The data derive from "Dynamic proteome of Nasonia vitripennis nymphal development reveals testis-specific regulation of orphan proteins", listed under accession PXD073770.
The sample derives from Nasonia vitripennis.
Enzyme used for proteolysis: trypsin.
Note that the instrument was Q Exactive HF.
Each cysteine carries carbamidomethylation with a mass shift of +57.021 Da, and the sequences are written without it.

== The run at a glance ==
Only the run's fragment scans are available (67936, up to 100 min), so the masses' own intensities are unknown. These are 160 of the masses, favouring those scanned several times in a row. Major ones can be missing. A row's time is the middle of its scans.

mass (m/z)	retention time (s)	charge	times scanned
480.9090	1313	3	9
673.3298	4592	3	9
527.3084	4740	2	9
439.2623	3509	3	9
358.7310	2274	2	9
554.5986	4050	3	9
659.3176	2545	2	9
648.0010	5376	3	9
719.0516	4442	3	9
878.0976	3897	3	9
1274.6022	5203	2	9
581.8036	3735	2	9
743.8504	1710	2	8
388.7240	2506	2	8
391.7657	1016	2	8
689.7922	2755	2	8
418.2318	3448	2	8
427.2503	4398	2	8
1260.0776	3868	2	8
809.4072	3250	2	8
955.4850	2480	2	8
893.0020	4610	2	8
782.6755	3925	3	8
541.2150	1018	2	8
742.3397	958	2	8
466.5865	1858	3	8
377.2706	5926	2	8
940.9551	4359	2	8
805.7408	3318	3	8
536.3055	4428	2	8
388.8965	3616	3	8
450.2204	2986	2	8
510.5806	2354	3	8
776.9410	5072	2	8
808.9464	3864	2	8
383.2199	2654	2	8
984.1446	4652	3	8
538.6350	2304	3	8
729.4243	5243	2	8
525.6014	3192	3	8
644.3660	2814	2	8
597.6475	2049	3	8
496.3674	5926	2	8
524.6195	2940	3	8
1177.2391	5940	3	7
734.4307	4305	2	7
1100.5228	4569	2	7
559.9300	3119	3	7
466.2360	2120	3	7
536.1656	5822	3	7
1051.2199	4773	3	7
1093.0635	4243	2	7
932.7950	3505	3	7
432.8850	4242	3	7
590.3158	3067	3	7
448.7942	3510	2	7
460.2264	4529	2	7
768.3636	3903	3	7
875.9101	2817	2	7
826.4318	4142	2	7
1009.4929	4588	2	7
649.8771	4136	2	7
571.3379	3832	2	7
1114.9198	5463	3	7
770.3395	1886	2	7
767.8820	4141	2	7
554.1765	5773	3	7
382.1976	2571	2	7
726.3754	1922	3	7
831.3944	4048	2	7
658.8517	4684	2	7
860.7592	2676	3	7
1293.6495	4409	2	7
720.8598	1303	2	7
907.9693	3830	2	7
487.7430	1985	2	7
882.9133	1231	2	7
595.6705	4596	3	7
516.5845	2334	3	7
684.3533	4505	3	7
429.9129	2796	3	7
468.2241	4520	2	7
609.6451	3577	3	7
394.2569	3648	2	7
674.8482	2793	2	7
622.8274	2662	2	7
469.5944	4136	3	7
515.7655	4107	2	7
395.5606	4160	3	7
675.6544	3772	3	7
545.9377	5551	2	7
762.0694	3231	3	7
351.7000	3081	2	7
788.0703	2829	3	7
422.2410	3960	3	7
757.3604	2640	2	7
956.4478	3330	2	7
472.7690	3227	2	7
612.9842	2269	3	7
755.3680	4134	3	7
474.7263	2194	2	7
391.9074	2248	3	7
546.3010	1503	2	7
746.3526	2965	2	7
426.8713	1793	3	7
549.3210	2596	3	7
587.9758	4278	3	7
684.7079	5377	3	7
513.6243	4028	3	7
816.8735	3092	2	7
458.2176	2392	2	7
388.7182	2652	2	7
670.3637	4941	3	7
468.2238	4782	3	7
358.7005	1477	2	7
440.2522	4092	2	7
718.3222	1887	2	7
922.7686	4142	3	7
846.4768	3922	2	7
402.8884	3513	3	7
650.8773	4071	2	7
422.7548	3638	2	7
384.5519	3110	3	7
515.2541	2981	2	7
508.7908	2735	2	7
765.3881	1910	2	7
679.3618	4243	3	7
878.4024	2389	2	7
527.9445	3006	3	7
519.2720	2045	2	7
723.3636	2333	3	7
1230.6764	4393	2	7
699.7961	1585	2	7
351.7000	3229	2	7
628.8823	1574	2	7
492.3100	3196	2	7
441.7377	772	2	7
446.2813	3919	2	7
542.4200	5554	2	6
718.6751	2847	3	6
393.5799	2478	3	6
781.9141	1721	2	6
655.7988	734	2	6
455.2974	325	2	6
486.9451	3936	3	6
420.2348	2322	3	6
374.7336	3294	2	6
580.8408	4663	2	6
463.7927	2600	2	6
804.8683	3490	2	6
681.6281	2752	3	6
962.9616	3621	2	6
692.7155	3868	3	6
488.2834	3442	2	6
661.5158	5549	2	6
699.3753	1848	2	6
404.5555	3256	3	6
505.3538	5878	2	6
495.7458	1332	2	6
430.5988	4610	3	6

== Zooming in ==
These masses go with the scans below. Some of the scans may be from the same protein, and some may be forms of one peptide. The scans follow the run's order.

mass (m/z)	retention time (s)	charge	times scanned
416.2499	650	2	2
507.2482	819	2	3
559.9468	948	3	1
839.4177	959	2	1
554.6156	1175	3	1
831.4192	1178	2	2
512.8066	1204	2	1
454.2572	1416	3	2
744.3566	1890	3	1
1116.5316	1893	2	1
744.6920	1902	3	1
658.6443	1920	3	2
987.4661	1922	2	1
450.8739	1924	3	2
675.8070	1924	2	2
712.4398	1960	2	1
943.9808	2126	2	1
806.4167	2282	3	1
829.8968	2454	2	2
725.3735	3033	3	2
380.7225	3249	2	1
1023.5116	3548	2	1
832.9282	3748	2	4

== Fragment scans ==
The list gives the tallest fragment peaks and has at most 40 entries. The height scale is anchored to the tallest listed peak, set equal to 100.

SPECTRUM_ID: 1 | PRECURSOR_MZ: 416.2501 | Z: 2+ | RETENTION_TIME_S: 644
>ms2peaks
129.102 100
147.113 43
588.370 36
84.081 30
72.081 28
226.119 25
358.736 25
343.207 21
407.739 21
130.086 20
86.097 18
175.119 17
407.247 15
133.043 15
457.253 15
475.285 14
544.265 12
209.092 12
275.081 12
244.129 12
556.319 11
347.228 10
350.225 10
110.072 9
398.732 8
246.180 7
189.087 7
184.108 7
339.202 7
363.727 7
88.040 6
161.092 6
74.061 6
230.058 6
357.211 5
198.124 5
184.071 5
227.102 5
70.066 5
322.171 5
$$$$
Fragment matches: 147.113 is y1 +K, 246.180 is y2 +V, 347.228 is y3 +T, 475.285 is y4 +Q, 588.370 is y5 +L, 358.736 is y6^2 +K, 244.129 is b2 +DK, 357.211 is b3 +L, 129.102 is y1-H2O, 130.086 is y1-NH3, 350.225 is y6-NH3^2, 226.119 is b2-H2O, 227.102 is b2-NH3, 339.202 is b3-H2O, 88.040 is a1, 407.247 is precursor-H2O^2, 407.739 is precursor-NH3^2, 72.081 is immonium V, 74.061 is immonium T, 84.081 is immonium K-NH3, 86.097 is immonium L/I
Peptide: DKLQTVK
Estimated confidence: secure, 99%
Next best: none
Source protein: non-specific serine/threonine protein kinase (A0A7M7T6N7)

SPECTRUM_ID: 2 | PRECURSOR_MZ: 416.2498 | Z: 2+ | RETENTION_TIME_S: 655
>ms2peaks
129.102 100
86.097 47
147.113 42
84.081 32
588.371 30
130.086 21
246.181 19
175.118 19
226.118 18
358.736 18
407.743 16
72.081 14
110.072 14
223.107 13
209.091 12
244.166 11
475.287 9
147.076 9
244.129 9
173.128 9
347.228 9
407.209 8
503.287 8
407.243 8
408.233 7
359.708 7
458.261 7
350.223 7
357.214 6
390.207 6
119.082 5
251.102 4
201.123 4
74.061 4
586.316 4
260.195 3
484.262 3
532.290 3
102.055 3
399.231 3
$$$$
The same precursor as scan 1 and at about the same time. The peaks in common include scan 1's b2, b3, y1, y2, y3, y4, y5 and y6^2.
Fragment matches: 147.113 is y1 +K, 246.181 is y2 +V, 347.228 is y3 +T, 475.287 is y4 +Q, 588.371 is y5 +L, 358.736 is y6^2 +K, 244.129 is b2 +DK, 357.214 is b3 +L, 586.316 is b5 +QT, 129.102 is y1-H2O, 130.086 is y1-NH3, 458.261 is y4-NH3, 350.223 is y6-NH3^2, 226.118 is b2-H2O, 407.243 is precursor-H2O^2, 173.128 is int TV-CO, 201.123 is int TV, 72.081 is immonium V, 74.061 is immonium T, 84.081 is immonium K-NH3, 86.097 is immonium L/I
Peptide: DKLQTVK
Estimated confidence: secure, 99%
Next best: none
Source protein: non-specific serine/threonine protein kinase (A0A7M7T6N7)

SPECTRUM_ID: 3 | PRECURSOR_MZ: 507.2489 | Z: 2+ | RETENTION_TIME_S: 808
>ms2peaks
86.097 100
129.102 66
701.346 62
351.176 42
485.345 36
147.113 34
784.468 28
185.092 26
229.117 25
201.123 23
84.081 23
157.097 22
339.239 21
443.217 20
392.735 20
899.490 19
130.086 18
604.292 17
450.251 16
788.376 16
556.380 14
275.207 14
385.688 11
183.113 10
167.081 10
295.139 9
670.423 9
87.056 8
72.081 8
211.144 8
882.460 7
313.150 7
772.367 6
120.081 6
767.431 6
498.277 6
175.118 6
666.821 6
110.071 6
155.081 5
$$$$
Fragment matches: 147.113 is y1 +K, 604.292 is y6, 701.346 is y7 +P, 351.176 is y7^2, 788.376 is y8 +S, 443.217 is y9^2 +P, 313.150 is b4, 129.102 is y1-H2O, 130.086 is y1-NH3, 385.688 is y8-H2O^2, 295.139 is b4-H2O, 84.081 is immonium K-NH3
Peptide: AGPSPPSDASK
Estimated confidence: secure, 99%
Next best: none
Source protein: non-specific serine/threonine protein kinase (A0A7M7T6N7)
Looks chimeric with: LDNNAPLKK (2+), giving 229.117 is b2, 275.207 is y2, 485.345 is y4, 556.380 is y5, 670.423 is y6, 784.468 is y7, 899.490 is y8

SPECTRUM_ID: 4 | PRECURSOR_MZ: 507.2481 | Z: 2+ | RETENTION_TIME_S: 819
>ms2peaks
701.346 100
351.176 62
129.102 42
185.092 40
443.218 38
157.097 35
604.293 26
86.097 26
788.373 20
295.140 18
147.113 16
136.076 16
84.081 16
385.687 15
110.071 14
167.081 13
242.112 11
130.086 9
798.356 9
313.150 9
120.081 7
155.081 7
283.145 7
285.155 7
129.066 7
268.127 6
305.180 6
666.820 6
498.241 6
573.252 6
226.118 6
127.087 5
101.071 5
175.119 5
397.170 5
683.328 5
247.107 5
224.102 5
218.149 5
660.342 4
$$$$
Same precursor as scan 3 and at about the same time. Recurring here: scan 3's b4, y1, y6, y7, y7^2, y8 and y9^2.
Fragment matches: 147.113 is y1 +K, 305.180 is y3 +AS, 604.293 is y6 +PSD, 701.346 is y7 +P, 351.176 is y7^2, 788.373 is y8 +S, 443.218 is y9^2 +P, 129.066 is b2 +AG, 226.118 is b3 +P, 313.150 is b4 +S, 129.102 is y1-H2O, 130.086 is y1-NH3, 683.328 is y7-H2O, 385.687 is y8-H2O^2, 295.140 is b4-H2O, 101.071 is a2, 285.155 is a4, 498.241 is precursor-H2O^2, 127.087 is int GP-CO, 155.081 is int GP, 157.097 is int PS-CO, 167.081 is int PS-H2O, 185.092 is int PS, 224.102 is int GPS-H2O, 242.112 is int GPS, 397.170 is int PPSD, 84.081 is immonium K-NH3
Peptide: AGPSPPSDASK
Estimated confidence: secure, 99%
Next best: none
Source protein: non-specific serine/threonine protein kinase (A0A7M7T6N7)

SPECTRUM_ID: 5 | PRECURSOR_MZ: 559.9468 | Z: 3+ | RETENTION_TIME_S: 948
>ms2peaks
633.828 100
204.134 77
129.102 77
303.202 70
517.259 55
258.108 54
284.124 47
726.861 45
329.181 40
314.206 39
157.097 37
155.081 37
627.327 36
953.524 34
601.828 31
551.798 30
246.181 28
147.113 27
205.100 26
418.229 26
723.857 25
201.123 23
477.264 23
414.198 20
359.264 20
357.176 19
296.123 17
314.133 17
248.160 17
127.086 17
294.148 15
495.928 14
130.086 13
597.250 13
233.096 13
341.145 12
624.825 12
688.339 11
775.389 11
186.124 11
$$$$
Fragment matches: 147.113 is y1 +K, 294.148 is y2 +M[Oxidation], 627.327 is y5 +PHV, 953.524 is y8 +PTK, 477.264 is y8^2, 633.828 is y11^2 +PSE, 726.861 is y13^2 +GE, 775.389 is y14^2 +P, 517.259 is y14^3, 129.102 is y1-H2O, 130.086 is y1-NH3, 601.828 is y11-CH4SO^2, 624.825 is y11-H2O^2, 284.124 is int PGE, 296.123 is int EPS-H2O, 314.133 is int EPS, 341.145 is int GPGE, 597.250 is int PGEPSE
Peptide: AGPGEPSEPTKPHVM[Oxidation]K
Estimated confidence: probable, 90%
Next best: none
Source protein: non-specific serine/threonine protein kinase (A0A7M7T6N7)

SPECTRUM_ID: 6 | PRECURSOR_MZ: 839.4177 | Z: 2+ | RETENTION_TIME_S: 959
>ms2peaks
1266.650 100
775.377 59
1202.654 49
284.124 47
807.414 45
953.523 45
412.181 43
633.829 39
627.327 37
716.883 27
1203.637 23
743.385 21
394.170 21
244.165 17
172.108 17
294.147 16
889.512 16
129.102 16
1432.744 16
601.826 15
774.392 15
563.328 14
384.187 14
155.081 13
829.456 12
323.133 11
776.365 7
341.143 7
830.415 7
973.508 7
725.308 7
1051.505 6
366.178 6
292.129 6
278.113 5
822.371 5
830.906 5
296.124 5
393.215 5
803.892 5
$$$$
The same neutral mass as scan 5, in a different charge state and at about the same time. Shared peaks include scan 5's y2, y5, y8, y11^2 and y14^2.
Fragment matches: 294.147 is y2 +M[Oxidation]K, 393.215 is y3 +V, 627.327 is y5 +PH, 953.523 is y8 +PTK, 1266.650 is y11 +PSE, 633.829 is y11^2, 775.377 is y14^2 +PGE, 803.892 is y15^2 +G, 412.181 is b5, 725.308 is b8 +PSE, 822.371 is b9 +P, 1051.505 is b11 +TK, 129.102 is y1-H2O, 563.328 is y5-CH4SO, 1202.654 is y11-CH4SO, 601.826 is y11-CH4SO^2, 743.385 is y14-CH4SO^2, 394.170 is b5-H2O, 384.187 is a5, 807.414 is precursor-CH4SO^2, 830.415 is precursor-H2O^2, 830.906 is precursor-NH3^2, 155.081 is int GP, 284.124 is int PGE, 341.143 is int GPGE
Peptide: AGPGEPSEPTKPHVM[Oxidation]K
Estimated confidence: secure, 99%
Next best: none
Source protein: non-specific serine/threonine protein kinase (A0A7M7T6N7)

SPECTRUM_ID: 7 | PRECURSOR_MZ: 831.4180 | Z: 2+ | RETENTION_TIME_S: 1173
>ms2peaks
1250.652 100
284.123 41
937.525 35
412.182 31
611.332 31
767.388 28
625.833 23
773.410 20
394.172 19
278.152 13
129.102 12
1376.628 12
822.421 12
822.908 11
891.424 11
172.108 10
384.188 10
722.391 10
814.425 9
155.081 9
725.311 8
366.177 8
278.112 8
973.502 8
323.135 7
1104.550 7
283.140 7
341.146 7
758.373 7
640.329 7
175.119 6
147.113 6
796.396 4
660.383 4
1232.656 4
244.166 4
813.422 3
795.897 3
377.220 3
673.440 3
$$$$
Compared with scan 5, the neutral mass is about 16.00 Da lighter. Recurring here: that scan's y1. Moved by the same mass, divided by the ion's charge: that scan's y2 to 278.152, y5 to 611.332, y8 to 937.525, y11^2 to 625.833, y14^2 to 767.388.
Fragment matches: 147.113 is y1 +K, 278.152 is y2 +M, 377.220 is y3 +V, 611.332 is y5 +PH, 937.525 is y8 +PTK, 1250.652 is y11 +PSE, 625.833 is y11^2, 767.388 is y14^2 +PGE, 795.897 is y15^2 +G, 283.140 is b4, 412.182 is b5 +E, 725.311 is b8 +PSE, 758.373 is b15^2, 129.102 is y1-H2O, 722.391 is y6-NH3, 1232.656 is y11-H2O, 394.172 is b5-H2O, 384.188 is a5, 822.421 is precursor-H2O^2, 822.908 is precursor-NH3^2, 155.081 is int GP, 284.123 is int PGE, 341.146 is int GPGE, 640.329 is int PSEPTK, 660.383 is int PTKPHV, 796.396 is y15^2 M+1
Peptide: AGPGEPSEPTKPHVMK
Estimated confidence: secure, 99%
Next best: none
Source protein: non-specific serine/threonine protein kinase (A0A7M7T6N7)

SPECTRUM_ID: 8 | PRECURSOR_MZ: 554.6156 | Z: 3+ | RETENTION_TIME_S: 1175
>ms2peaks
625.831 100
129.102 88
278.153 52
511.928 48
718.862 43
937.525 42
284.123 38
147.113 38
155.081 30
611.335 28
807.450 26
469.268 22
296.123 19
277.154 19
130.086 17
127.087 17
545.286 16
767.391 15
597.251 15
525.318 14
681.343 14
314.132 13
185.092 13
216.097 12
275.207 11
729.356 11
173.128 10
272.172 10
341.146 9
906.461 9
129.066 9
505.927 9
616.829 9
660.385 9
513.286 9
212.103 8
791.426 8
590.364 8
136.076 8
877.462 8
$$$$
The same neutral mass as scan 7, at another charge and at about the same time. The peaks in common include scan 7's y1, y2, y5, y8, y11^2 and y14^2.
Fragment matches: 147.113 is y1 +K, 278.153 is y2 +M, 611.335 is y5 +PHV, 937.525 is y8 +PTK, 469.268 is y8^2, 625.831 is y11^2 +PSE, 718.862 is y13^2 +GE, 767.391 is y14^2 +P, 511.928 is y14^3, 129.066 is b2 +AG, 129.102 is y1-H2O, 130.086 is y1-NH3, 616.829 is y11-H2O^2, 681.343 is y12-H2O^2, 127.087 is int GP-CO, 155.081 is int GP, 185.092 is int PS, 212.103 is int GPG, 284.123 is int PGE, 296.123 is int EPS-H2O, 314.132 is int EPS, 341.146 is int GPGE, 597.251 is int PGEPSE, 660.385 is int PTKPHV
Peptide: AGPGEPSEPTKPHVMK
Estimated confidence: probable, 90%
Next best: none
Source protein: non-specific serine/threonine protein kinase (A0A7M7T6N7)

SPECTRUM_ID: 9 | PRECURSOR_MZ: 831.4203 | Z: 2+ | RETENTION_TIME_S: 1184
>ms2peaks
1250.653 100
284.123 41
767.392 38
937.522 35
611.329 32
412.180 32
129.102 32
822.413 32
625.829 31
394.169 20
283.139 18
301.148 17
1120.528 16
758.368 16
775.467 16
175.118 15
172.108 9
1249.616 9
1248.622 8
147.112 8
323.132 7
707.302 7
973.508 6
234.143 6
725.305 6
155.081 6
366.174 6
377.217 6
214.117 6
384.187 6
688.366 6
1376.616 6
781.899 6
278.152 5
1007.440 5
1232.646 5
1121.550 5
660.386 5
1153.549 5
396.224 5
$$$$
The same neutral mass as scan 8, in a different charge state and at about the same time. Shared peaks include scan 8's y1, y2, y5, y8, y11^2 and y14^2.
Fragment matches: 147.112 is y1 +K, 278.152 is y2 +M, 377.217 is y3 +V, 611.329 is y5 +PH, 937.522 is y8 +PTK, 1250.653 is y11 +PSE, 625.829 is y11^2, 767.392 is y14^2 +PGE, 283.139 is b4, 412.180 is b5 +E, 725.305 is b8 +PSE, 758.368 is b15^2, 129.102 is y1-H2O, 1232.646 is y11-H2O, 394.169 is b5-H2O, 707.302 is b8-H2O, 384.187 is a5, 822.413 is precursor-H2O^2, 155.081 is int GP, 284.123 is int PGE
Peptide: AGPGEPSEPTKPHVMK
Estimated confidence: secure, 99%
Next best: none
Source protein: non-specific serine/threonine protein kinase (A0A7M7T6N7)

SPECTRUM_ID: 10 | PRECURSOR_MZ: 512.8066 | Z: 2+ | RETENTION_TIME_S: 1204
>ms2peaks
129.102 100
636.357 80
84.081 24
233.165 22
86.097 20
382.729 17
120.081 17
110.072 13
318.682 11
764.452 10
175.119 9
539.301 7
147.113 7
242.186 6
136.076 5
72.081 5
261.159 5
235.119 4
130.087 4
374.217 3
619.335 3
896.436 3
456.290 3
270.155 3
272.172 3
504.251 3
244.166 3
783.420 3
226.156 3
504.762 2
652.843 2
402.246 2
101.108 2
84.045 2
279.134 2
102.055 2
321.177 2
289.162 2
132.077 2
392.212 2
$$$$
Fragment matches: 175.119 is y1 +R, 289.162 is y2 +N, 402.246 is y3 +I, 539.301 is y4 +H, 270.155 is y4^2, 636.357 is y5 +P, 318.682 is y5^2, 764.452 is y6 +K, 382.729 is y6^2, 261.159 is b2 +FL, 619.335 is y5-NH3, 374.217 is y6-NH3^2, 233.165 is a2, 226.156 is int KP, 235.119 is int PH, 242.186 is int LK, 84.081 is immonium K-NH3, 86.097 is immonium L/I, 101.108 is immonium K, 110.072 is immonium H, 120.081 is immonium F
Peptide: FLKPHINR
Estimated confidence: secure, 99%
Next best: none
Source protein: non-specific serine/threonine protein kinase (A0A7M7T6N7)

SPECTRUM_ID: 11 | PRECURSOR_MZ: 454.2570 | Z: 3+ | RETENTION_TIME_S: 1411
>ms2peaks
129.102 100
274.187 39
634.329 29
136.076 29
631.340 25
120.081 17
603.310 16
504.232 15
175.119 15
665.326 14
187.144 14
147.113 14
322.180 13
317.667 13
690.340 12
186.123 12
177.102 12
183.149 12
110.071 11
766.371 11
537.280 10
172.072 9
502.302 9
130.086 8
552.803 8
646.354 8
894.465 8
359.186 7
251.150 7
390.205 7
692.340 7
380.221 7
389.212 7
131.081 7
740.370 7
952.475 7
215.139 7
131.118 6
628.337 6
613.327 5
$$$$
Fragment matches: 175.119 is y1 +R, 274.187 is y2 +V, 389.212 is y3 +D, 603.310 is y5 +DV, 766.371 is y6 +Y, 894.465 is y7 +K, 552.803 is y9^2 +PI, 120.081 is b3-H2O^2, 502.302 is int PIKY, 136.076 is immonium Y
Peptide: AGKPIKYDVDVR
Estimated confidence: secure, 99%
Next best: none
Source protein: non-specific serine/threonine protein kinase (A0A7M7T6N7)

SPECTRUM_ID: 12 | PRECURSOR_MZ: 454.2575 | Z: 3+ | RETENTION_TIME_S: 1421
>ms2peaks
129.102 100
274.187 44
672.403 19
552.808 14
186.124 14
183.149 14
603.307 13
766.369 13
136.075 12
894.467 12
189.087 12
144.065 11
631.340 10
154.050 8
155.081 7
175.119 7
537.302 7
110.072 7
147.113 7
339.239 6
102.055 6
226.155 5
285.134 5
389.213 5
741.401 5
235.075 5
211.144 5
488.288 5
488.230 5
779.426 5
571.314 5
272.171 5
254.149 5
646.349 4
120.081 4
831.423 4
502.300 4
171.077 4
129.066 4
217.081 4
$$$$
The same precursor as scan 11 and at about the same time. Recurring here: scan 11's y1, y2, y3, y5, y6, y7 and y9^2.
Fragment matches: 175.119 is y1 +R, 274.187 is y2 +V, 389.213 is y3 +D, 488.288 is y4 +V, 603.307 is y5 +D, 766.369 is y6 +Y, 894.467 is y7 +K, 552.808 is y9^2 +PI, 129.066 is b2 +AG, 120.081 is b3-H2O^2, 339.239 is int KPI, 502.300 is int PIKY, 136.075 is immonium Y
Peptide: AGKPIKYDVDVR
Estimated confidence: secure, 99%
Next best: none
Source protein: non-specific serine/threonine protein kinase (A0A7M7T6N7)

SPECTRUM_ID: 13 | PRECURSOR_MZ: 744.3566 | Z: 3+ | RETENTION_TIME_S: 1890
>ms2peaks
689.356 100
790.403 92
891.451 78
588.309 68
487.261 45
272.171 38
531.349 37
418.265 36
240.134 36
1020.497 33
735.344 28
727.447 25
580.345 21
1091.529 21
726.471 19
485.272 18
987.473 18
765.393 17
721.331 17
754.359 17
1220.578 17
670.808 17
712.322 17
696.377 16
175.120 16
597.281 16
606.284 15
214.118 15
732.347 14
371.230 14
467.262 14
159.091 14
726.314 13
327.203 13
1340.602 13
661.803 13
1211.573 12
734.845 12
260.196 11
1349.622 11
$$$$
Fragment matches: 175.120 is y1 +R, 272.171 is y2 +P, 487.261 is y4 +SQ, 588.309 is y5 +T, 689.356 is y6 +T, 790.403 is y7 +T, 891.451 is y8 +T, 1020.497 is y9 +E, 1091.529 is y10 +A, 1220.578 is y11 +E, 1349.622 is y12 +E, 987.473 is y17^2, 371.230 is b3 +EKL, 696.377 is b6 +TSH, 1211.573 is b10, 606.284 is b10^2, 1340.602 is b11 +E, 670.808 is b11^2, 721.331 is b12^2 +T, 240.134 is b2-H2O, 597.281 is b10-H2O^2, 661.803 is b11-H2O^2, 712.322 is b12-H2O^2, 159.091 is immonium W
Peptide: EKLTSHWEEAETTTTSQPR
Estimated confidence: secure, 99%
Next best: none
Source protein: non-specific serine/threonine protein kinase (A0A7M7T6N7)

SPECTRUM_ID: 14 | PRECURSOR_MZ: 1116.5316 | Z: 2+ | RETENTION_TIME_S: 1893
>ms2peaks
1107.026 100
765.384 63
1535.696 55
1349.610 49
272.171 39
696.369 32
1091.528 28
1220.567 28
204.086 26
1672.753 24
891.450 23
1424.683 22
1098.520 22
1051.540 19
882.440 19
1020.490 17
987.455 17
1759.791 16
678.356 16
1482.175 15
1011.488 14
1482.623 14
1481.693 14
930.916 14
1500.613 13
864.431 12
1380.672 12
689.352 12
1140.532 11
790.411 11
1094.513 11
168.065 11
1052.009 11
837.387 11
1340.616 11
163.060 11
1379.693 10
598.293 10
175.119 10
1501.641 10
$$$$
Fragment matches: 175.119 is y1 +R, 272.171 is y2 +P, 689.352 is y6, 790.411 is y7 +T, 891.450 is y8 +T, 1020.490 is y9 +E, 1091.528 is y10 +A, 1220.567 is y11 +E, 1349.610 is y12 +E, 1535.696 is y13 +W, 1672.753 is y14 +H, 1759.791 is y15 +S, 930.916 is y16^2 +T, 987.455 is y17^2 +L, 696.369 is b6, 882.440 is b7 +W, 1011.488 is b8 +E, 1140.532 is b9 +E, 1340.616 is b11 +AE, 678.356 is b6-H2O, 864.431 is b7-H2O, 1107.026 is precursor-H2O^2
Peptide: EKLTSHWEEAETTTTSQPR isolated at M+1
Estimated confidence: secure, 99%
Next best: none
Source protein: non-specific serine/threonine protein kinase (A0A7M7T6N7)

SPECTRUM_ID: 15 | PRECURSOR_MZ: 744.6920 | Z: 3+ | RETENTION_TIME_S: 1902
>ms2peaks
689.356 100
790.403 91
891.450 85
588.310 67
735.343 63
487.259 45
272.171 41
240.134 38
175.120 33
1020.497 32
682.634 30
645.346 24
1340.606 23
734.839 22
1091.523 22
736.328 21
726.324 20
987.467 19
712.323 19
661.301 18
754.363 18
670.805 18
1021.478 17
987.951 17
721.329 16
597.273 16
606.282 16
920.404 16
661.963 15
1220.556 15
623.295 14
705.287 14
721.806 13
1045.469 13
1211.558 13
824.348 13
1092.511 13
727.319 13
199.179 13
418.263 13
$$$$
Fragment matches: 175.120 is y1 +R, 272.171 is y2 +P, 487.259 is y4 +SQ, 588.310 is y5 +T, 689.356 is y6 +T, 790.403 is y7 +T, 891.450 is y8 +T, 1020.497 is y9 +E, 1091.523 is y10 +A, 1220.556 is y11 +E, 987.467 is y17^2, 1211.558 is b10, 606.282 is b10^2, 1340.606 is b11 +E, 670.805 is b11^2, 721.329 is b12^2 +T, 240.134 is b2-H2O, 597.273 is b10-H2O^2, 712.323 is b12-H2O^2
Peptide: EKLTSHWEEAETTTTSQPR isolated at M+1
Estimated confidence: secure, 99%
Next best: none
Source protein: non-specific serine/threonine protein kinase (A0A7M7T6N7)

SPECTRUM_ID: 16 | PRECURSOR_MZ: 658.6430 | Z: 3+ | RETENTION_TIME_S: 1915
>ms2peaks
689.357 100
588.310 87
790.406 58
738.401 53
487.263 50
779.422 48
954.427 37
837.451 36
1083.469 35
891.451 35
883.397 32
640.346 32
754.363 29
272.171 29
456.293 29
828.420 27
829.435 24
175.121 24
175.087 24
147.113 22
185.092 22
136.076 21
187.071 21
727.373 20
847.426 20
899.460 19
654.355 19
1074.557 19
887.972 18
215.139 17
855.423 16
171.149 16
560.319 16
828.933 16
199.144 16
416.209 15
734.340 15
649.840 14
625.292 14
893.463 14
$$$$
Against scan 13, this peptide measures about 257.14 Da lighter. The peaks in common include scan 13's y1, y2, y4, y5, y6, y7 and y8. Moved by the same mass: that scan's b10 to 954.427 (b8 here), b11 to 1083.469 (b9 here).
Fragment matches: 175.121 is y1 +R, 272.171 is y2 +P, 487.263 is y4 +SQ, 588.310 is y5 +T, 689.357 is y6 +T, 790.406 is y7 +T, 891.451 is y8 +T, 215.139 is b2 +LT, 754.363 is b6, 883.397 is b7 +E, 954.427 is b8 +A, 1083.469 is b9 +E
Peptide: LTSHWEEAETTTTSQPR
Estimated confidence: secure, 99%
Next best: none
Source protein: non-specific serine/threonine protein kinase (A0A7M7T6N7)

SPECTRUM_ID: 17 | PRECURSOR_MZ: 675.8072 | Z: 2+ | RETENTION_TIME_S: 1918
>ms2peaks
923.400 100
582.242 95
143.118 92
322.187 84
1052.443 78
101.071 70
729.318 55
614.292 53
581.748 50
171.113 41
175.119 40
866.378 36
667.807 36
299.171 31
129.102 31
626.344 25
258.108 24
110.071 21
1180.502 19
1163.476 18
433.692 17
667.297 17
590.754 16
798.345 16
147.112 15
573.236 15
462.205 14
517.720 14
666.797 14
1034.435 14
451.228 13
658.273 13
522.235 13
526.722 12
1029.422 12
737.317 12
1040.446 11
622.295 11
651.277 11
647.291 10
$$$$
Fragment matches: 175.119 is y1 +R, 322.187 is y2 +F, 451.228 is y3 +E, 614.292 is y4 +Y, 729.318 is y5 +D, 866.378 is y6 +H, 433.692 is y6^2, 923.400 is y7 +G, 462.205 is y7^2, 1052.443 is y8 +E, 526.722 is y8^2, 1180.502 is y9 +Q, 590.754 is y9^2, 647.291 is y10^2 +L, 171.113 is b2 +GL, 299.171 is b3 +Q, 622.295 is b6 +EGH, 737.317 is b7 +D, 1029.422 is b9 +YE, 1034.435 is y8-H2O, 517.720 is y8-H2O^2, 1163.476 is y9-NH3, 581.748 is y9-H2O^2, 582.242 is y9-NH3^2, 143.118 is a2, 666.797 is precursor-H2O^2, 667.297 is precursor-NH3^2, 258.108 is int QE, 101.071 is immonium Q, 110.071 is immonium H
Peptide: GLQEGHDYEFR
Estimated confidence: secure, 99%
Next best: none
Source protein: non-specific serine/threonine protein kinase (A0A7M7T6N7)

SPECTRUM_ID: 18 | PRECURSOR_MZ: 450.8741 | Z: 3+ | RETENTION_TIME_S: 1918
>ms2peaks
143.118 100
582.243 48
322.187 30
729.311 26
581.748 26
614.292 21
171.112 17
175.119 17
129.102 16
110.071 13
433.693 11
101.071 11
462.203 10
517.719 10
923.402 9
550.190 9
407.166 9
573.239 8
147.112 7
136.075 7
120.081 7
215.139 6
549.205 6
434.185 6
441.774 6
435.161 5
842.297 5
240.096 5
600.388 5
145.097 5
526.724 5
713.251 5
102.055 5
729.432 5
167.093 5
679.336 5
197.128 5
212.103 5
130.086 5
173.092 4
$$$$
Same neutral mass as scan 17, in a different charge state and at about the same time. The peaks in common include scan 17's b2, y1, y2, y4, y6^2, y7, y7^2 and y8^2.
Fragment matches: 175.119 is y1 +R, 322.187 is y2 +F, 614.292 is y4 +YE, 433.693 is y6^2 +HD, 923.402 is y7 +G, 462.203 is y7^2, 526.724 is y8^2 +E, 171.112 is b2 +GL, 517.719 is y8-H2O^2, 581.748 is y9-H2O^2, 582.243 is y9-NH3^2, 143.118 is a2, 101.071 is immonium Q, 102.055 is immonium E, 110.071 is immonium H, 120.081 is immonium F, 136.075 is immonium Y
Peptide: GLQEGHDYEFR
Estimated confidence: secure, 99%
Next best: none
Source protein: non-specific serine/threonine protein kinase (A0A7M7T6N7)

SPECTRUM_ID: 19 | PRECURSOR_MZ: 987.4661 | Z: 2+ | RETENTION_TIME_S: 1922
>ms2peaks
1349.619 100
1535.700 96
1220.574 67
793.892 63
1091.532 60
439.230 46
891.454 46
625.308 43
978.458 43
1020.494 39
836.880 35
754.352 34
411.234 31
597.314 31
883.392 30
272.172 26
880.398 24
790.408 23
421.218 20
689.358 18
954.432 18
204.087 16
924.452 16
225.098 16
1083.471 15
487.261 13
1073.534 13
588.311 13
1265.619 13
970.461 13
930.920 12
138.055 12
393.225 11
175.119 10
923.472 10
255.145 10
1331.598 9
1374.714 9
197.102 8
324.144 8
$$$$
The same neutral mass as scan 16, in a different charge state and at about the same time. Shared peaks include that scan's b9, y1, y2, y4, y5, y6, y7 and y8.
Fragment matches: 175.119 is y1 +R, 272.172 is y2 +P, 487.261 is y4 +SQ, 588.311 is y5 +T, 689.358 is y6 +T, 790.408 is y7 +T, 891.454 is y8 +T, 1020.494 is y9 +E, 1091.532 is y10 +A, 1220.574 is y11 +E, 1349.619 is y12 +E, 1535.700 is y13 +W, 836.880 is y14^2 +H, 880.398 is y15^2 +S, 930.920 is y16^2 +T, 439.230 is b4, 625.308 is b5 +W, 754.352 is b6 +E, 883.392 is b7 +E, 954.432 is b8 +A, 1083.471 is b9 +E, 255.145 is y2-NH3, 1331.598 is y12-H2O, 421.218 is b4-H2O, 411.234 is a4, 597.314 is a5, 978.458 is precursor-H2O^2, 197.102 is int SH-CO, 225.098 is int SH, 324.144 is int HW
Peptide: LTSHWEEAETTTTSQPR
Estimated confidence: secure, 99%
Next best: none
Source protein: non-specific serine/threonine protein kinase (A0A7M7T6N7)

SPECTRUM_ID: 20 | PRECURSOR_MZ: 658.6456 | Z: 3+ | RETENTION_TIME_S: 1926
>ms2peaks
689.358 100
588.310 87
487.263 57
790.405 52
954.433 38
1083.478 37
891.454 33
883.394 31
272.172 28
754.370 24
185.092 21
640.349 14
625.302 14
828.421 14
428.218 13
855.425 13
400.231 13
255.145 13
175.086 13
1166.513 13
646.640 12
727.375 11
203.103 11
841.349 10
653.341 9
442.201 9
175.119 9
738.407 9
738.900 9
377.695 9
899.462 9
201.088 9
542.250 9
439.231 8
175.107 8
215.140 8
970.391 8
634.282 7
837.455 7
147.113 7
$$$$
Same neutral mass as scan 19, at another charge and at about the same time. Recurring here: scan 19's b9, y1, y2, y4, y5, y6, y7 and y8.
Fragment matches: 175.119 is y1 +R, 272.172 is y2 +P, 400.231 is y3 +Q, 487.263 is y4 +S, 588.310 is y5 +T, 689.358 is y6 +T, 790.405 is y7 +T, 891.454 is y8 +T, 215.140 is b2 +LT, 439.231 is b4 +SH, 883.394 is b7 +WEE, 442.201 is b7^2, 954.433 is b8 +A, 1083.478 is b9 +E, 255.145 is y2-NH3, 1166.513 is b10-H2O, 634.282 is b11-H2O^2, 175.107 is int TT-CO, 185.092 is int TT-H2O, 201.088 is int EA, 203.103 is int TT
Peptide: LTSHWEEAETTTTSQPR
Estimated confidence: secure, 99%
Next best: none
Source protein: non-specific serine/threonine protein kinase (A0A7M7T6N7)

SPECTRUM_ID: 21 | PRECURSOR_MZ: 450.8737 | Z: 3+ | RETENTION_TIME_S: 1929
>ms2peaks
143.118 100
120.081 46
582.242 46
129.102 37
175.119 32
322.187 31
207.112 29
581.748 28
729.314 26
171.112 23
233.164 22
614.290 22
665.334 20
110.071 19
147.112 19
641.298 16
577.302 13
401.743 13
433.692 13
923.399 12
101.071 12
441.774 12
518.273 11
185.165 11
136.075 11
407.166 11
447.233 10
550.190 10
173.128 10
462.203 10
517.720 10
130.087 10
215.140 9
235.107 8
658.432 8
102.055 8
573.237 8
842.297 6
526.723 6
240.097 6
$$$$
Same neutral mass as scan 17, in a different charge state and at about the same time. Shared peaks include that scan's y1, y2, y4, y5, y6^2, y7, y7^2 and y8^2.
Fragment matches: 175.119 is y1 +R, 322.187 is y2 +F, 614.290 is y4 +YE, 729.314 is y5 +D, 433.692 is y6^2 +H, 923.399 is y7 +G, 462.203 is y7^2, 526.723 is y8^2 +E, 171.112 is b2 +GL, 517.720 is y8-H2O^2, 581.748 is y9-H2O^2, 582.242 is y9-NH3^2, 143.118 is a2, 101.071 is immonium Q, 102.055 is immonium E, 110.071 is immonium H, 120.081 is immonium F, 136.075 is immonium Y
Peptide: GLQEGHDYEFR
Estimated confidence: secure, 99%
Next best: none
Source protein: non-specific serine/threonine protein kinase (A0A7M7T6N7)

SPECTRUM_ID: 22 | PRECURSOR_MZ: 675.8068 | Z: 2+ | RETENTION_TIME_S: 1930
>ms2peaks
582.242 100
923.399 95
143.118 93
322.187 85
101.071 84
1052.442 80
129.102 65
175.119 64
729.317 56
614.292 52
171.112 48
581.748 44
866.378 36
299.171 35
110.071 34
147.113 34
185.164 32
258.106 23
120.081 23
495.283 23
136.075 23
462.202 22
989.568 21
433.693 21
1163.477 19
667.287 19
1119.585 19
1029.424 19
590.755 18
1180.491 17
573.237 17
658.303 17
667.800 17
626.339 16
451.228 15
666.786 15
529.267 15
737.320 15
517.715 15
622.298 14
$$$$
Same neutral mass as scan 21, in a different charge state and at about the same time. Shared peaks include that scan's b2, y1, y2, y4, y5, y6^2, y7 and y7^2.
Fragment matches: 175.119 is y1 +R, 322.187 is y2 +F, 451.228 is y3 +E, 614.292 is y4 +Y, 729.317 is y5 +D, 866.378 is y6 +H, 433.693 is y6^2, 923.399 is y7 +G, 462.202 is y7^2, 1052.442 is y8 +E, 1180.491 is y9 +Q, 590.755 is y9^2, 171.112 is b2 +GL, 299.171 is b3 +Q, 622.298 is b6 +EGH, 737.320 is b7 +D, 1029.424 is b9 +YE, 517.715 is y8-H2O^2, 1163.477 is y9-NH3, 581.748 is y9-H2O^2, 582.242 is y9-NH3^2, 143.118 is a2, 667.287 is precursor-NH3^2, 258.106 is int QE, 101.071 is immonium Q, 110.071 is immonium H, 120.081 is immonium F, 136.075 is immonium Y
Peptide: GLQEGHDYEFR
Estimated confidence: secure, 99%
Next best: none
Source protein: non-specific serine/threonine protein kinase (A0A7M7T6N7)

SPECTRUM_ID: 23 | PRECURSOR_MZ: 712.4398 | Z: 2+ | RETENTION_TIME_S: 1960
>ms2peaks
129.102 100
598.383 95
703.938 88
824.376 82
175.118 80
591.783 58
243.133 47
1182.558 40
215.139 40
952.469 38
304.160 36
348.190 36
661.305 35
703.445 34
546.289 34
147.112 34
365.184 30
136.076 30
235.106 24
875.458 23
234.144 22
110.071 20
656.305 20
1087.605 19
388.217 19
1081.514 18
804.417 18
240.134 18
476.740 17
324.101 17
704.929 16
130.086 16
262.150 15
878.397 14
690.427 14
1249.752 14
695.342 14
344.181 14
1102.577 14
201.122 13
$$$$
Fragment matches: 175.118 is y1 +R, 598.383 is y10^2, 1249.752 is b11, 348.190 is b6-H2O^2, 201.122 is a2, 703.445 is precursor-H2O^2, 703.938 is precursor-NH3^2
Peptide: IDRTNLKPIVVR
Estimated confidence: uncertain, 60%
Next best: none
Source protein: non-specific serine/threonine protein kinase (A0A7M7T6N7), if the peptide is right
Looks chimeric with: LETEKYDLEER (2+), giving 243.133 is b2, 304.160 is y2, 344.181 is b3, 546.289 is y4, 824.376 is y6, 952.469 is y7, 1081.514 is y8, 1182.558 is y9

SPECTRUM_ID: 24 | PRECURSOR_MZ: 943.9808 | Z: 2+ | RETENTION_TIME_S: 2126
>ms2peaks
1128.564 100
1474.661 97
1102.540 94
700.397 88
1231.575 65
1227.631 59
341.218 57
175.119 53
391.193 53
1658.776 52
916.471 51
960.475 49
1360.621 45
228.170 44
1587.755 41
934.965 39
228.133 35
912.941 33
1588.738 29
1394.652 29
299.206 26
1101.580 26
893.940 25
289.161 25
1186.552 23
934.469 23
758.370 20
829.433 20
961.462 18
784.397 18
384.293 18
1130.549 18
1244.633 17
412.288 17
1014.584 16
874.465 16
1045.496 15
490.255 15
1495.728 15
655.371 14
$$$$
Fragment matches: 175.119 is y1 +R, 391.193 is y3 +TD, 490.255 is y4 +V, 700.397 is y6 +PL, 829.433 is y7 +E, 916.471 is y8 +S, 1045.496 is y9 +E, 1102.540 is y10 +G, 1231.575 is y11 +E, 1360.621 is y12 +E, 1474.661 is y13 +N, 1587.755 is y14 +I, 1658.776 is y15 +A, 893.940 is y16^2 +K, 228.170 is b2 +VK, 299.206 is b3 +A, 412.288 is b4 +I, 655.371 is b6 +NE, 1186.552 is b11, 384.293 is a4, 934.469 is precursor-H2O^2, 934.965 is precursor-NH3^2, 228.133 is int IN
Peptide: VKAINEEGESEPLVTDR isolated at M+1
Estimated confidence: secure, 99%
Next best: none
Source protein: non-specific serine/threonine protein kinase (A0A7M7T6N7)

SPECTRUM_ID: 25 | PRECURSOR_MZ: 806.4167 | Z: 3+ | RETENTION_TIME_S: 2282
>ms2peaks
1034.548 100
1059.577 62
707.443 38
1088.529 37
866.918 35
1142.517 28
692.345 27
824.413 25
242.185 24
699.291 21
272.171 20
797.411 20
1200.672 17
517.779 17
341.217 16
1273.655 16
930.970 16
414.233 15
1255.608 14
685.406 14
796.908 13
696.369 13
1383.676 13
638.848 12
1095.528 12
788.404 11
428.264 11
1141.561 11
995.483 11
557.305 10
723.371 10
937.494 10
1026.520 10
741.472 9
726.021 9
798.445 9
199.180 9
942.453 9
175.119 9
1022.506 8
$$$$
Fragment matches: 723.371 is y6, 824.413 is y7 +T, 937.494 is y8 +I, 1034.548 is y9 +P, 517.779 is y9^2, 638.848 is y12^2 +GGK, 696.369 is y13^2 +D, 866.918 is y16^2 +PED, 930.970 is y17^2 +K, 995.483 is y18^2 +E, 1088.529 is y19^2 +W, 726.021 is y19^3, 242.185 is b2 +LK, 428.264 is b3 +W, 557.305 is b4 +E, 685.406 is b5 +K, 1026.520 is b8 +PED, 1141.561 is b9 +D, 1255.608 is b11 +GG, 1383.676 is b12 +K, 692.345 is b12^2, 797.411 is b14^2 +PI, 788.404 is b14-H2O^2
Peptide: LKWEKPEDDGGKPITGYQVEK
Estimated confidence: secure, 99%
Next best: none
Source protein: non-specific serine/threonine protein kinase (A0A7M7T6N7)

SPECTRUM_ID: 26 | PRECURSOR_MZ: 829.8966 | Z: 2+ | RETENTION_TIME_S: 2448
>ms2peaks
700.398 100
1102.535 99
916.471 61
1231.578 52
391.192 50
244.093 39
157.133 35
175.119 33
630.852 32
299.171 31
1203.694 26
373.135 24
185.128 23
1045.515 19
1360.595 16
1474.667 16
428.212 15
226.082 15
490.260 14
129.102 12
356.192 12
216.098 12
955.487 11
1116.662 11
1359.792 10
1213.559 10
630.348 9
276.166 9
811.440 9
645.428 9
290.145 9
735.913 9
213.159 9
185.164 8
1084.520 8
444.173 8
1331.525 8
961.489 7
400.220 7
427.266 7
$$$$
Fragment matches: 175.119 is y1 +R, 290.145 is y2 +D, 391.192 is y3 +T, 490.260 is y4 +V, 700.398 is y6 +PL, 916.471 is y8 +SE, 1045.515 is y9 +E, 1102.535 is y10 +G, 1231.578 is y11 +E, 1474.667 is y13 +NE, 185.128 is b2 +AI, 299.171 is b3 +N, 428.212 is b4 +E, 1084.520 is y10-H2O, 1213.559 is y11-H2O, 157.133 is a2, 400.220 is a4, 185.164 is int LV-CO, 213.159 is int LV, 216.098 is int NE-CO, 226.082 is int NE-H2O, 244.093 is int NE, 373.135 is int NEE
Peptide: AINEEGESEPLVTDR
Estimated confidence: secure, 99%
Next best: none
Source protein: non-specific serine/threonine protein kinase (A0A7M7T6N7)
Looks chimeric with: VAQGVSGSIVDKGTVLK (2+), giving 356.192 is b4, 645.428 is y6, 1116.662 is y11, 1203.694 is y12

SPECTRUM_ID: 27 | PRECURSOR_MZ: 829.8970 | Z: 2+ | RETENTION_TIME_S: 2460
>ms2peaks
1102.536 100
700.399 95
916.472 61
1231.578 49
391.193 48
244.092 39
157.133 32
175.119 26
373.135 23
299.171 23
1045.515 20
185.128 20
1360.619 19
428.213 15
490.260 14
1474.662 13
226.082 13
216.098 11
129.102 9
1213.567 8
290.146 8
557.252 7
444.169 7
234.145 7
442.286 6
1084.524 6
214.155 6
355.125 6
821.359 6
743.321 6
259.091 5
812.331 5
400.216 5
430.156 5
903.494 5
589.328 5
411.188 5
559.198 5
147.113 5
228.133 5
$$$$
Same precursor as scan 26 and at about the same time. The peaks in common include that scan's y3, y4, y6, y8, y9, y10, y11 and y13.
Fragment matches: 175.119 is y1 +R, 290.146 is y2 +D, 391.193 is y3 +T, 490.260 is y4 +V, 700.399 is y6 +PL, 916.472 is y8 +SE, 1045.515 is y9 +E, 1102.536 is y10 +G, 1231.578 is y11 +E, 1360.619 is y12 +E, 1474.662 is y13 +N, 185.128 is b2 +AI, 299.171 is b3 +N, 428.213 is b4 +E, 557.252 is b5 +E, 743.321 is b7 +GE, 1084.524 is y10-H2O, 1213.567 is y11-H2O, 411.188 is b4-NH3, 157.133 is a2, 400.216 is a4, 216.098 is int NE-CO, 226.082 is int NE-H2O, 228.133 is int IN, 244.092 is int NE, 259.091 is int EE, 355.125 is int NEE-H2O, 373.135 is int NEE, 430.156 is int NEEG
Peptide: AINEEGESEPLVTDR
Estimated confidence: secure, 99%
Next best: none
Source protein: non-specific serine/threonine protein kinase (A0A7M7T6N7)

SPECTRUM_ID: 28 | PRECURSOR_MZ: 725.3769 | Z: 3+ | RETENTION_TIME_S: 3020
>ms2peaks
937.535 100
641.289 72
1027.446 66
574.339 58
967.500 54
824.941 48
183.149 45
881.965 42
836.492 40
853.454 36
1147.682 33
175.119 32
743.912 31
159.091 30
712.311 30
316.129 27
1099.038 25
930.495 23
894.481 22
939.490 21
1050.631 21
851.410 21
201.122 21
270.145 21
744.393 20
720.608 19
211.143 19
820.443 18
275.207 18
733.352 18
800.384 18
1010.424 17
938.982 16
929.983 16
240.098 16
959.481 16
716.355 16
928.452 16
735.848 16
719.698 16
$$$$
Fragment matches: 275.207 is y2 +KK, 836.492 is y7, 937.535 is y8 +T, 1147.682 is y10 +PI, 574.339 is y10^2, 894.481 is y17^2, 316.129 is b2 +WE, 1027.446 is b10, 1010.424 is b10-NH3, 719.698 is precursor-NH3^3, 159.091 is immonium W
Peptide: WEAPKDDGGAPITGYVIEKK
Estimated confidence: probable, 90%
Next best: none
Source protein: non-specific serine/threonine protein kinase (A0A7M7T6N7)

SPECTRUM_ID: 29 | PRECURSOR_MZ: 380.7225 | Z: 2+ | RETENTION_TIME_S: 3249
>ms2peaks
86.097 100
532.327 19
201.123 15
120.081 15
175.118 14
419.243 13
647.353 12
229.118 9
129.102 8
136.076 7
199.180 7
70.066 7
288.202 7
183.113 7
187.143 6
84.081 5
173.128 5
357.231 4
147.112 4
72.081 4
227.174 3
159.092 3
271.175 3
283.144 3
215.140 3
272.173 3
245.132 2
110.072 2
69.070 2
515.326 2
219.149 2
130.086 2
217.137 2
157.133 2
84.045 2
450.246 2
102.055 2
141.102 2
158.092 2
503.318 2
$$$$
Fragment matches: no assignments
Peptide: unknown

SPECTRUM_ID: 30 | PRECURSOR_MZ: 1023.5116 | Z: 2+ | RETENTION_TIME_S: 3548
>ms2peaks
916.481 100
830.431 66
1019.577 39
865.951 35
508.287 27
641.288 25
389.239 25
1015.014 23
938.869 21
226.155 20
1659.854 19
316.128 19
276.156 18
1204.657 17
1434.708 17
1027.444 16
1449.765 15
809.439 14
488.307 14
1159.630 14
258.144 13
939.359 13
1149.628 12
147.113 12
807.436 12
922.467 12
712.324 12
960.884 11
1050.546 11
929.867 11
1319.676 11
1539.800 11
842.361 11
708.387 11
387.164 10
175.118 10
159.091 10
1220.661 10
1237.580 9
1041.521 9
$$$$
Relative to scan 28, the neutral mass is about 128.10 Da lighter. Recurring here: scan 28's b2 and b10. Moved by the same mass, divided by the ion's charge: scan 28's y2 to 147.113 (y1 here), y7 to 708.387 (y6 here), y8 to 809.439 (y7 here), y10 to 1019.577 (y9 here), y17^2 to 830.431 (y16^2 here).
Fragment matches: 147.113 is y1 +K, 276.156 is y2 +E, 389.239 is y3 +I, 488.307 is y4 +V, 708.387 is y6 +GY, 809.439 is y7 +T, 1019.577 is y9 +PI, 1204.657 is y12 +GGA, 1319.676 is y13 +D, 1434.708 is y14 +D, 1659.854 is y16 +PK, 830.431 is y16^2, 865.951 is y17^2 +A, 316.128 is b2 +WE, 387.164 is b3 +A, 842.361 is b7, 1027.444 is b10 +GGA, 1237.580 is b12 +PI, 258.144 is y2-H2O, 226.155 is int PK, 159.091 is immonium W
Peptide: WEAPKDDGGAPITGYVIEK
Estimated confidence: secure, 99%
Next best: none
Source protein: non-specific serine/threonine protein kinase (A0A7M7T6N7)

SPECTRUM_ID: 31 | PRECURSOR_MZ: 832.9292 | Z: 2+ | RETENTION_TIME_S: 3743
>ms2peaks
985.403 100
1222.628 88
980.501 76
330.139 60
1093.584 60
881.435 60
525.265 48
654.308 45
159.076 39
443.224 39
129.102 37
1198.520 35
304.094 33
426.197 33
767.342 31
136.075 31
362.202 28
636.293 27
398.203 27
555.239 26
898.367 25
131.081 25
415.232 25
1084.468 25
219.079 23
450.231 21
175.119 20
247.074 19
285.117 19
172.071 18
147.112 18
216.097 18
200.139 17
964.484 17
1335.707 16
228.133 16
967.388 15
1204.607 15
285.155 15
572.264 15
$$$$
Fragment matches: 147.112 is y1 +K, 362.202 is y3 +NT, 525.265 is y4 +Y, 654.308 is y5 +E, 881.435 is y7 +NI, 980.501 is y8 +V, 1093.584 is y9 +I, 1222.628 is y10 +E, 1335.707 is y11 +I, 159.076 is b2 +SA, 216.097 is b3 +G, 330.139 is b4 +N, 443.224 is b5 +I, 572.264 is b6 +E, 129.102 is y1-H2O, 636.293 is y5-H2O, 1204.607 is y10-H2O, 426.197 is b5-NH3, 555.239 is b6-NH3, 131.081 is a2, 415.232 is a5, 172.071 is int GN, 200.139 is int NI-CO, 228.133 is int NI, 285.155 is int GNI, 136.075 is immonium Y
Peptide: SAGNIEIVNIEYNTK
Estimated confidence: secure, 99%
Next best: none
Source protein: non-specific serine/threonine protein kinase (A0A7M7T6N7)
Looks chimeric with: DMGYNVSMMADSTSR (2+), giving 175.119 is y1, 247.074 is b2, 304.094 is b3, 450.231 is y4, 898.367 is y8, 985.403 is y9, 1084.468 is y10, 1198.520 is y11

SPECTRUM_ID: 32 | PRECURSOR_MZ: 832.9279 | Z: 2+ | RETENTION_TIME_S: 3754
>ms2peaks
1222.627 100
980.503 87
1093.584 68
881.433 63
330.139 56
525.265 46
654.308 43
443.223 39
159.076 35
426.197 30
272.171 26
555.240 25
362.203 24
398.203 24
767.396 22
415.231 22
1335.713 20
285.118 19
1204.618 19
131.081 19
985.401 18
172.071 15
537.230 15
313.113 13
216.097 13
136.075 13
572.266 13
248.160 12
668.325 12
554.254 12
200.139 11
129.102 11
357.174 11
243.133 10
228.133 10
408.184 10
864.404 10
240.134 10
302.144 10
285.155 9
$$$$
Same precursor as scan 31 and at about the same time. Shared peaks include that scan's y3, y4, y5, y7, y8, y9, y10 and y11.
Fragment matches: 248.160 is y2 +TK, 362.203 is y3 +N, 525.265 is y4 +Y, 654.308 is y5 +E, 767.396 is y6 +I, 881.433 is y7 +N, 980.503 is y8 +V, 1093.584 is y9 +I, 1222.627 is y10 +E, 1335.713 is y11 +I, 159.076 is b2 +SA, 216.097 is b3 +G, 330.139 is b4 +N, 443.223 is b5 +I, 572.266 is b6 +E, 129.102 is y1-H2O, 864.404 is y7-NH3, 1204.618 is y10-H2O, 313.113 is b4-NH3, 426.197 is b5-NH3, 554.254 is b6-H2O, 555.240 is b6-NH3, 668.325 is b7-NH3, 131.081 is a2, 302.144 is a4, 415.231 is a5, 172.071 is int GN, 200.139 is int NI-CO, 228.133 is int NI, 243.133 is int IE, 285.155 is int GNI, 357.174 is int NIE, 136.075 is immonium Y
Peptide: SAGNIEIVNIEYNTK
Estimated confidence: secure, 99%
Next best: none
Source protein: non-specific serine/threonine protein kinase (A0A7M7T6N7)

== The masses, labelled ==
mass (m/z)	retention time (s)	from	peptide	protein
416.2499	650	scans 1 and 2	DKLQTVK	non-specific serine/threonine protein kinase (A0A7M7T6N7)
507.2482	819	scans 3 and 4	AGPSPPSDASK	non-specific serine/threonine protein kinase (A0A7M7T6N7)
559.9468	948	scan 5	AGPGEPSEPTKPHVM[Oxidation]K	non-specific serine/threonine protein kinase (A0A7M7T6N7)
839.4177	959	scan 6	AGPGEPSEPTKPHVM[Oxidation]K	non-specific serine/threonine protein kinase (A0A7M7T6N7)
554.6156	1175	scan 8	AGPGEPSEPTKPHVMK	non-specific serine/threonine protein kinase (A0A7M7T6N7)
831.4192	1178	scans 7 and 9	AGPGEPSEPTKPHVMK	non-specific serine/threonine protein kinase (A0A7M7T6N7)
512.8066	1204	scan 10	FLKPHINR	non-specific serine/threonine protein kinase (A0A7M7T6N7)
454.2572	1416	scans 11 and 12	AGKPIKYDVDVR	non-specific serine/threonine protein kinase (A0A7M7T6N7)
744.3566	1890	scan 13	EKLTSHWEEAETTTTSQPR	non-specific serine/threonine protein kinase (A0A7M7T6N7)
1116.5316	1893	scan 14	EKLTSHWEEAETTTTSQPR isolated at M+1	non-specific serine/threonine protein kinase (A0A7M7T6N7)
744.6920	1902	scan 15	EKLTSHWEEAETTTTSQPR isolated at M+1	non-specific serine/threonine protein kinase (A0A7M7T6N7)
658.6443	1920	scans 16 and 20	LTSHWEEAETTTTSQPR	non-specific serine/threonine protein kinase (A0A7M7T6N7)
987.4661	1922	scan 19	LTSHWEEAETTTTSQPR	non-specific serine/threonine protein kinase (A0A7M7T6N7)
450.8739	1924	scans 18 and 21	GLQEGHDYEFR	non-specific serine/threonine protein kinase (A0A7M7T6N7)
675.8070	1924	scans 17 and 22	GLQEGHDYEFR	non-specific serine/threonine protein kinase (A0A7M7T6N7)
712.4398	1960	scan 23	IDRTNLKPIVVR (uncertain)	non-specific serine/threonine protein kinase (A0A7M7T6N7), if the peptide is right
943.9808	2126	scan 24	VKAINEEGESEPLVTDR isolated at M+1	non-specific serine/threonine protein kinase (A0A7M7T6N7)
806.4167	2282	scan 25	LKWEKPEDDGGKPITGYQVEK	non-specific serine/threonine protein kinase (A0A7M7T6N7)
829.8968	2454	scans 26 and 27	AINEEGESEPLVTDR	non-specific serine/threonine protein kinase (A0A7M7T6N7)
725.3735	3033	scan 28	WEAPKDDGGAPITGYVIEKK	non-specific serine/threonine protein kinase (A0A7M7T6N7)
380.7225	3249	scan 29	unlabelled	-
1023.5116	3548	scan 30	WEAPKDDGGAPITGYVIEK	non-specific serine/threonine protein kinase (A0A7M7T6N7)
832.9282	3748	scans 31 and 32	SAGNIEIVNIEYNTK	non-specific serine/threonine protein kinase (A0A7M7T6N7)

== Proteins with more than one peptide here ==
- Scans 1, 2, 3, 4, 5, 6, 7, 8, 9, 10, 11, 12, 13, 14, 15, 16, 17, 18, 19, 20, 21, 22, 24, 25, 26, 27, 28, 30, 31 and 32: 14 peptides of non-specific serine/threonine protein kinase (A0A7M7T6N7). These scans cover residues 3341-3351, 3376-3387, 3405-3419, 3475-3495, 3518-3545, 3576-3614, 3636-3651 and 3654-3668 of its 9453 residues. Scan 23 may belong here too.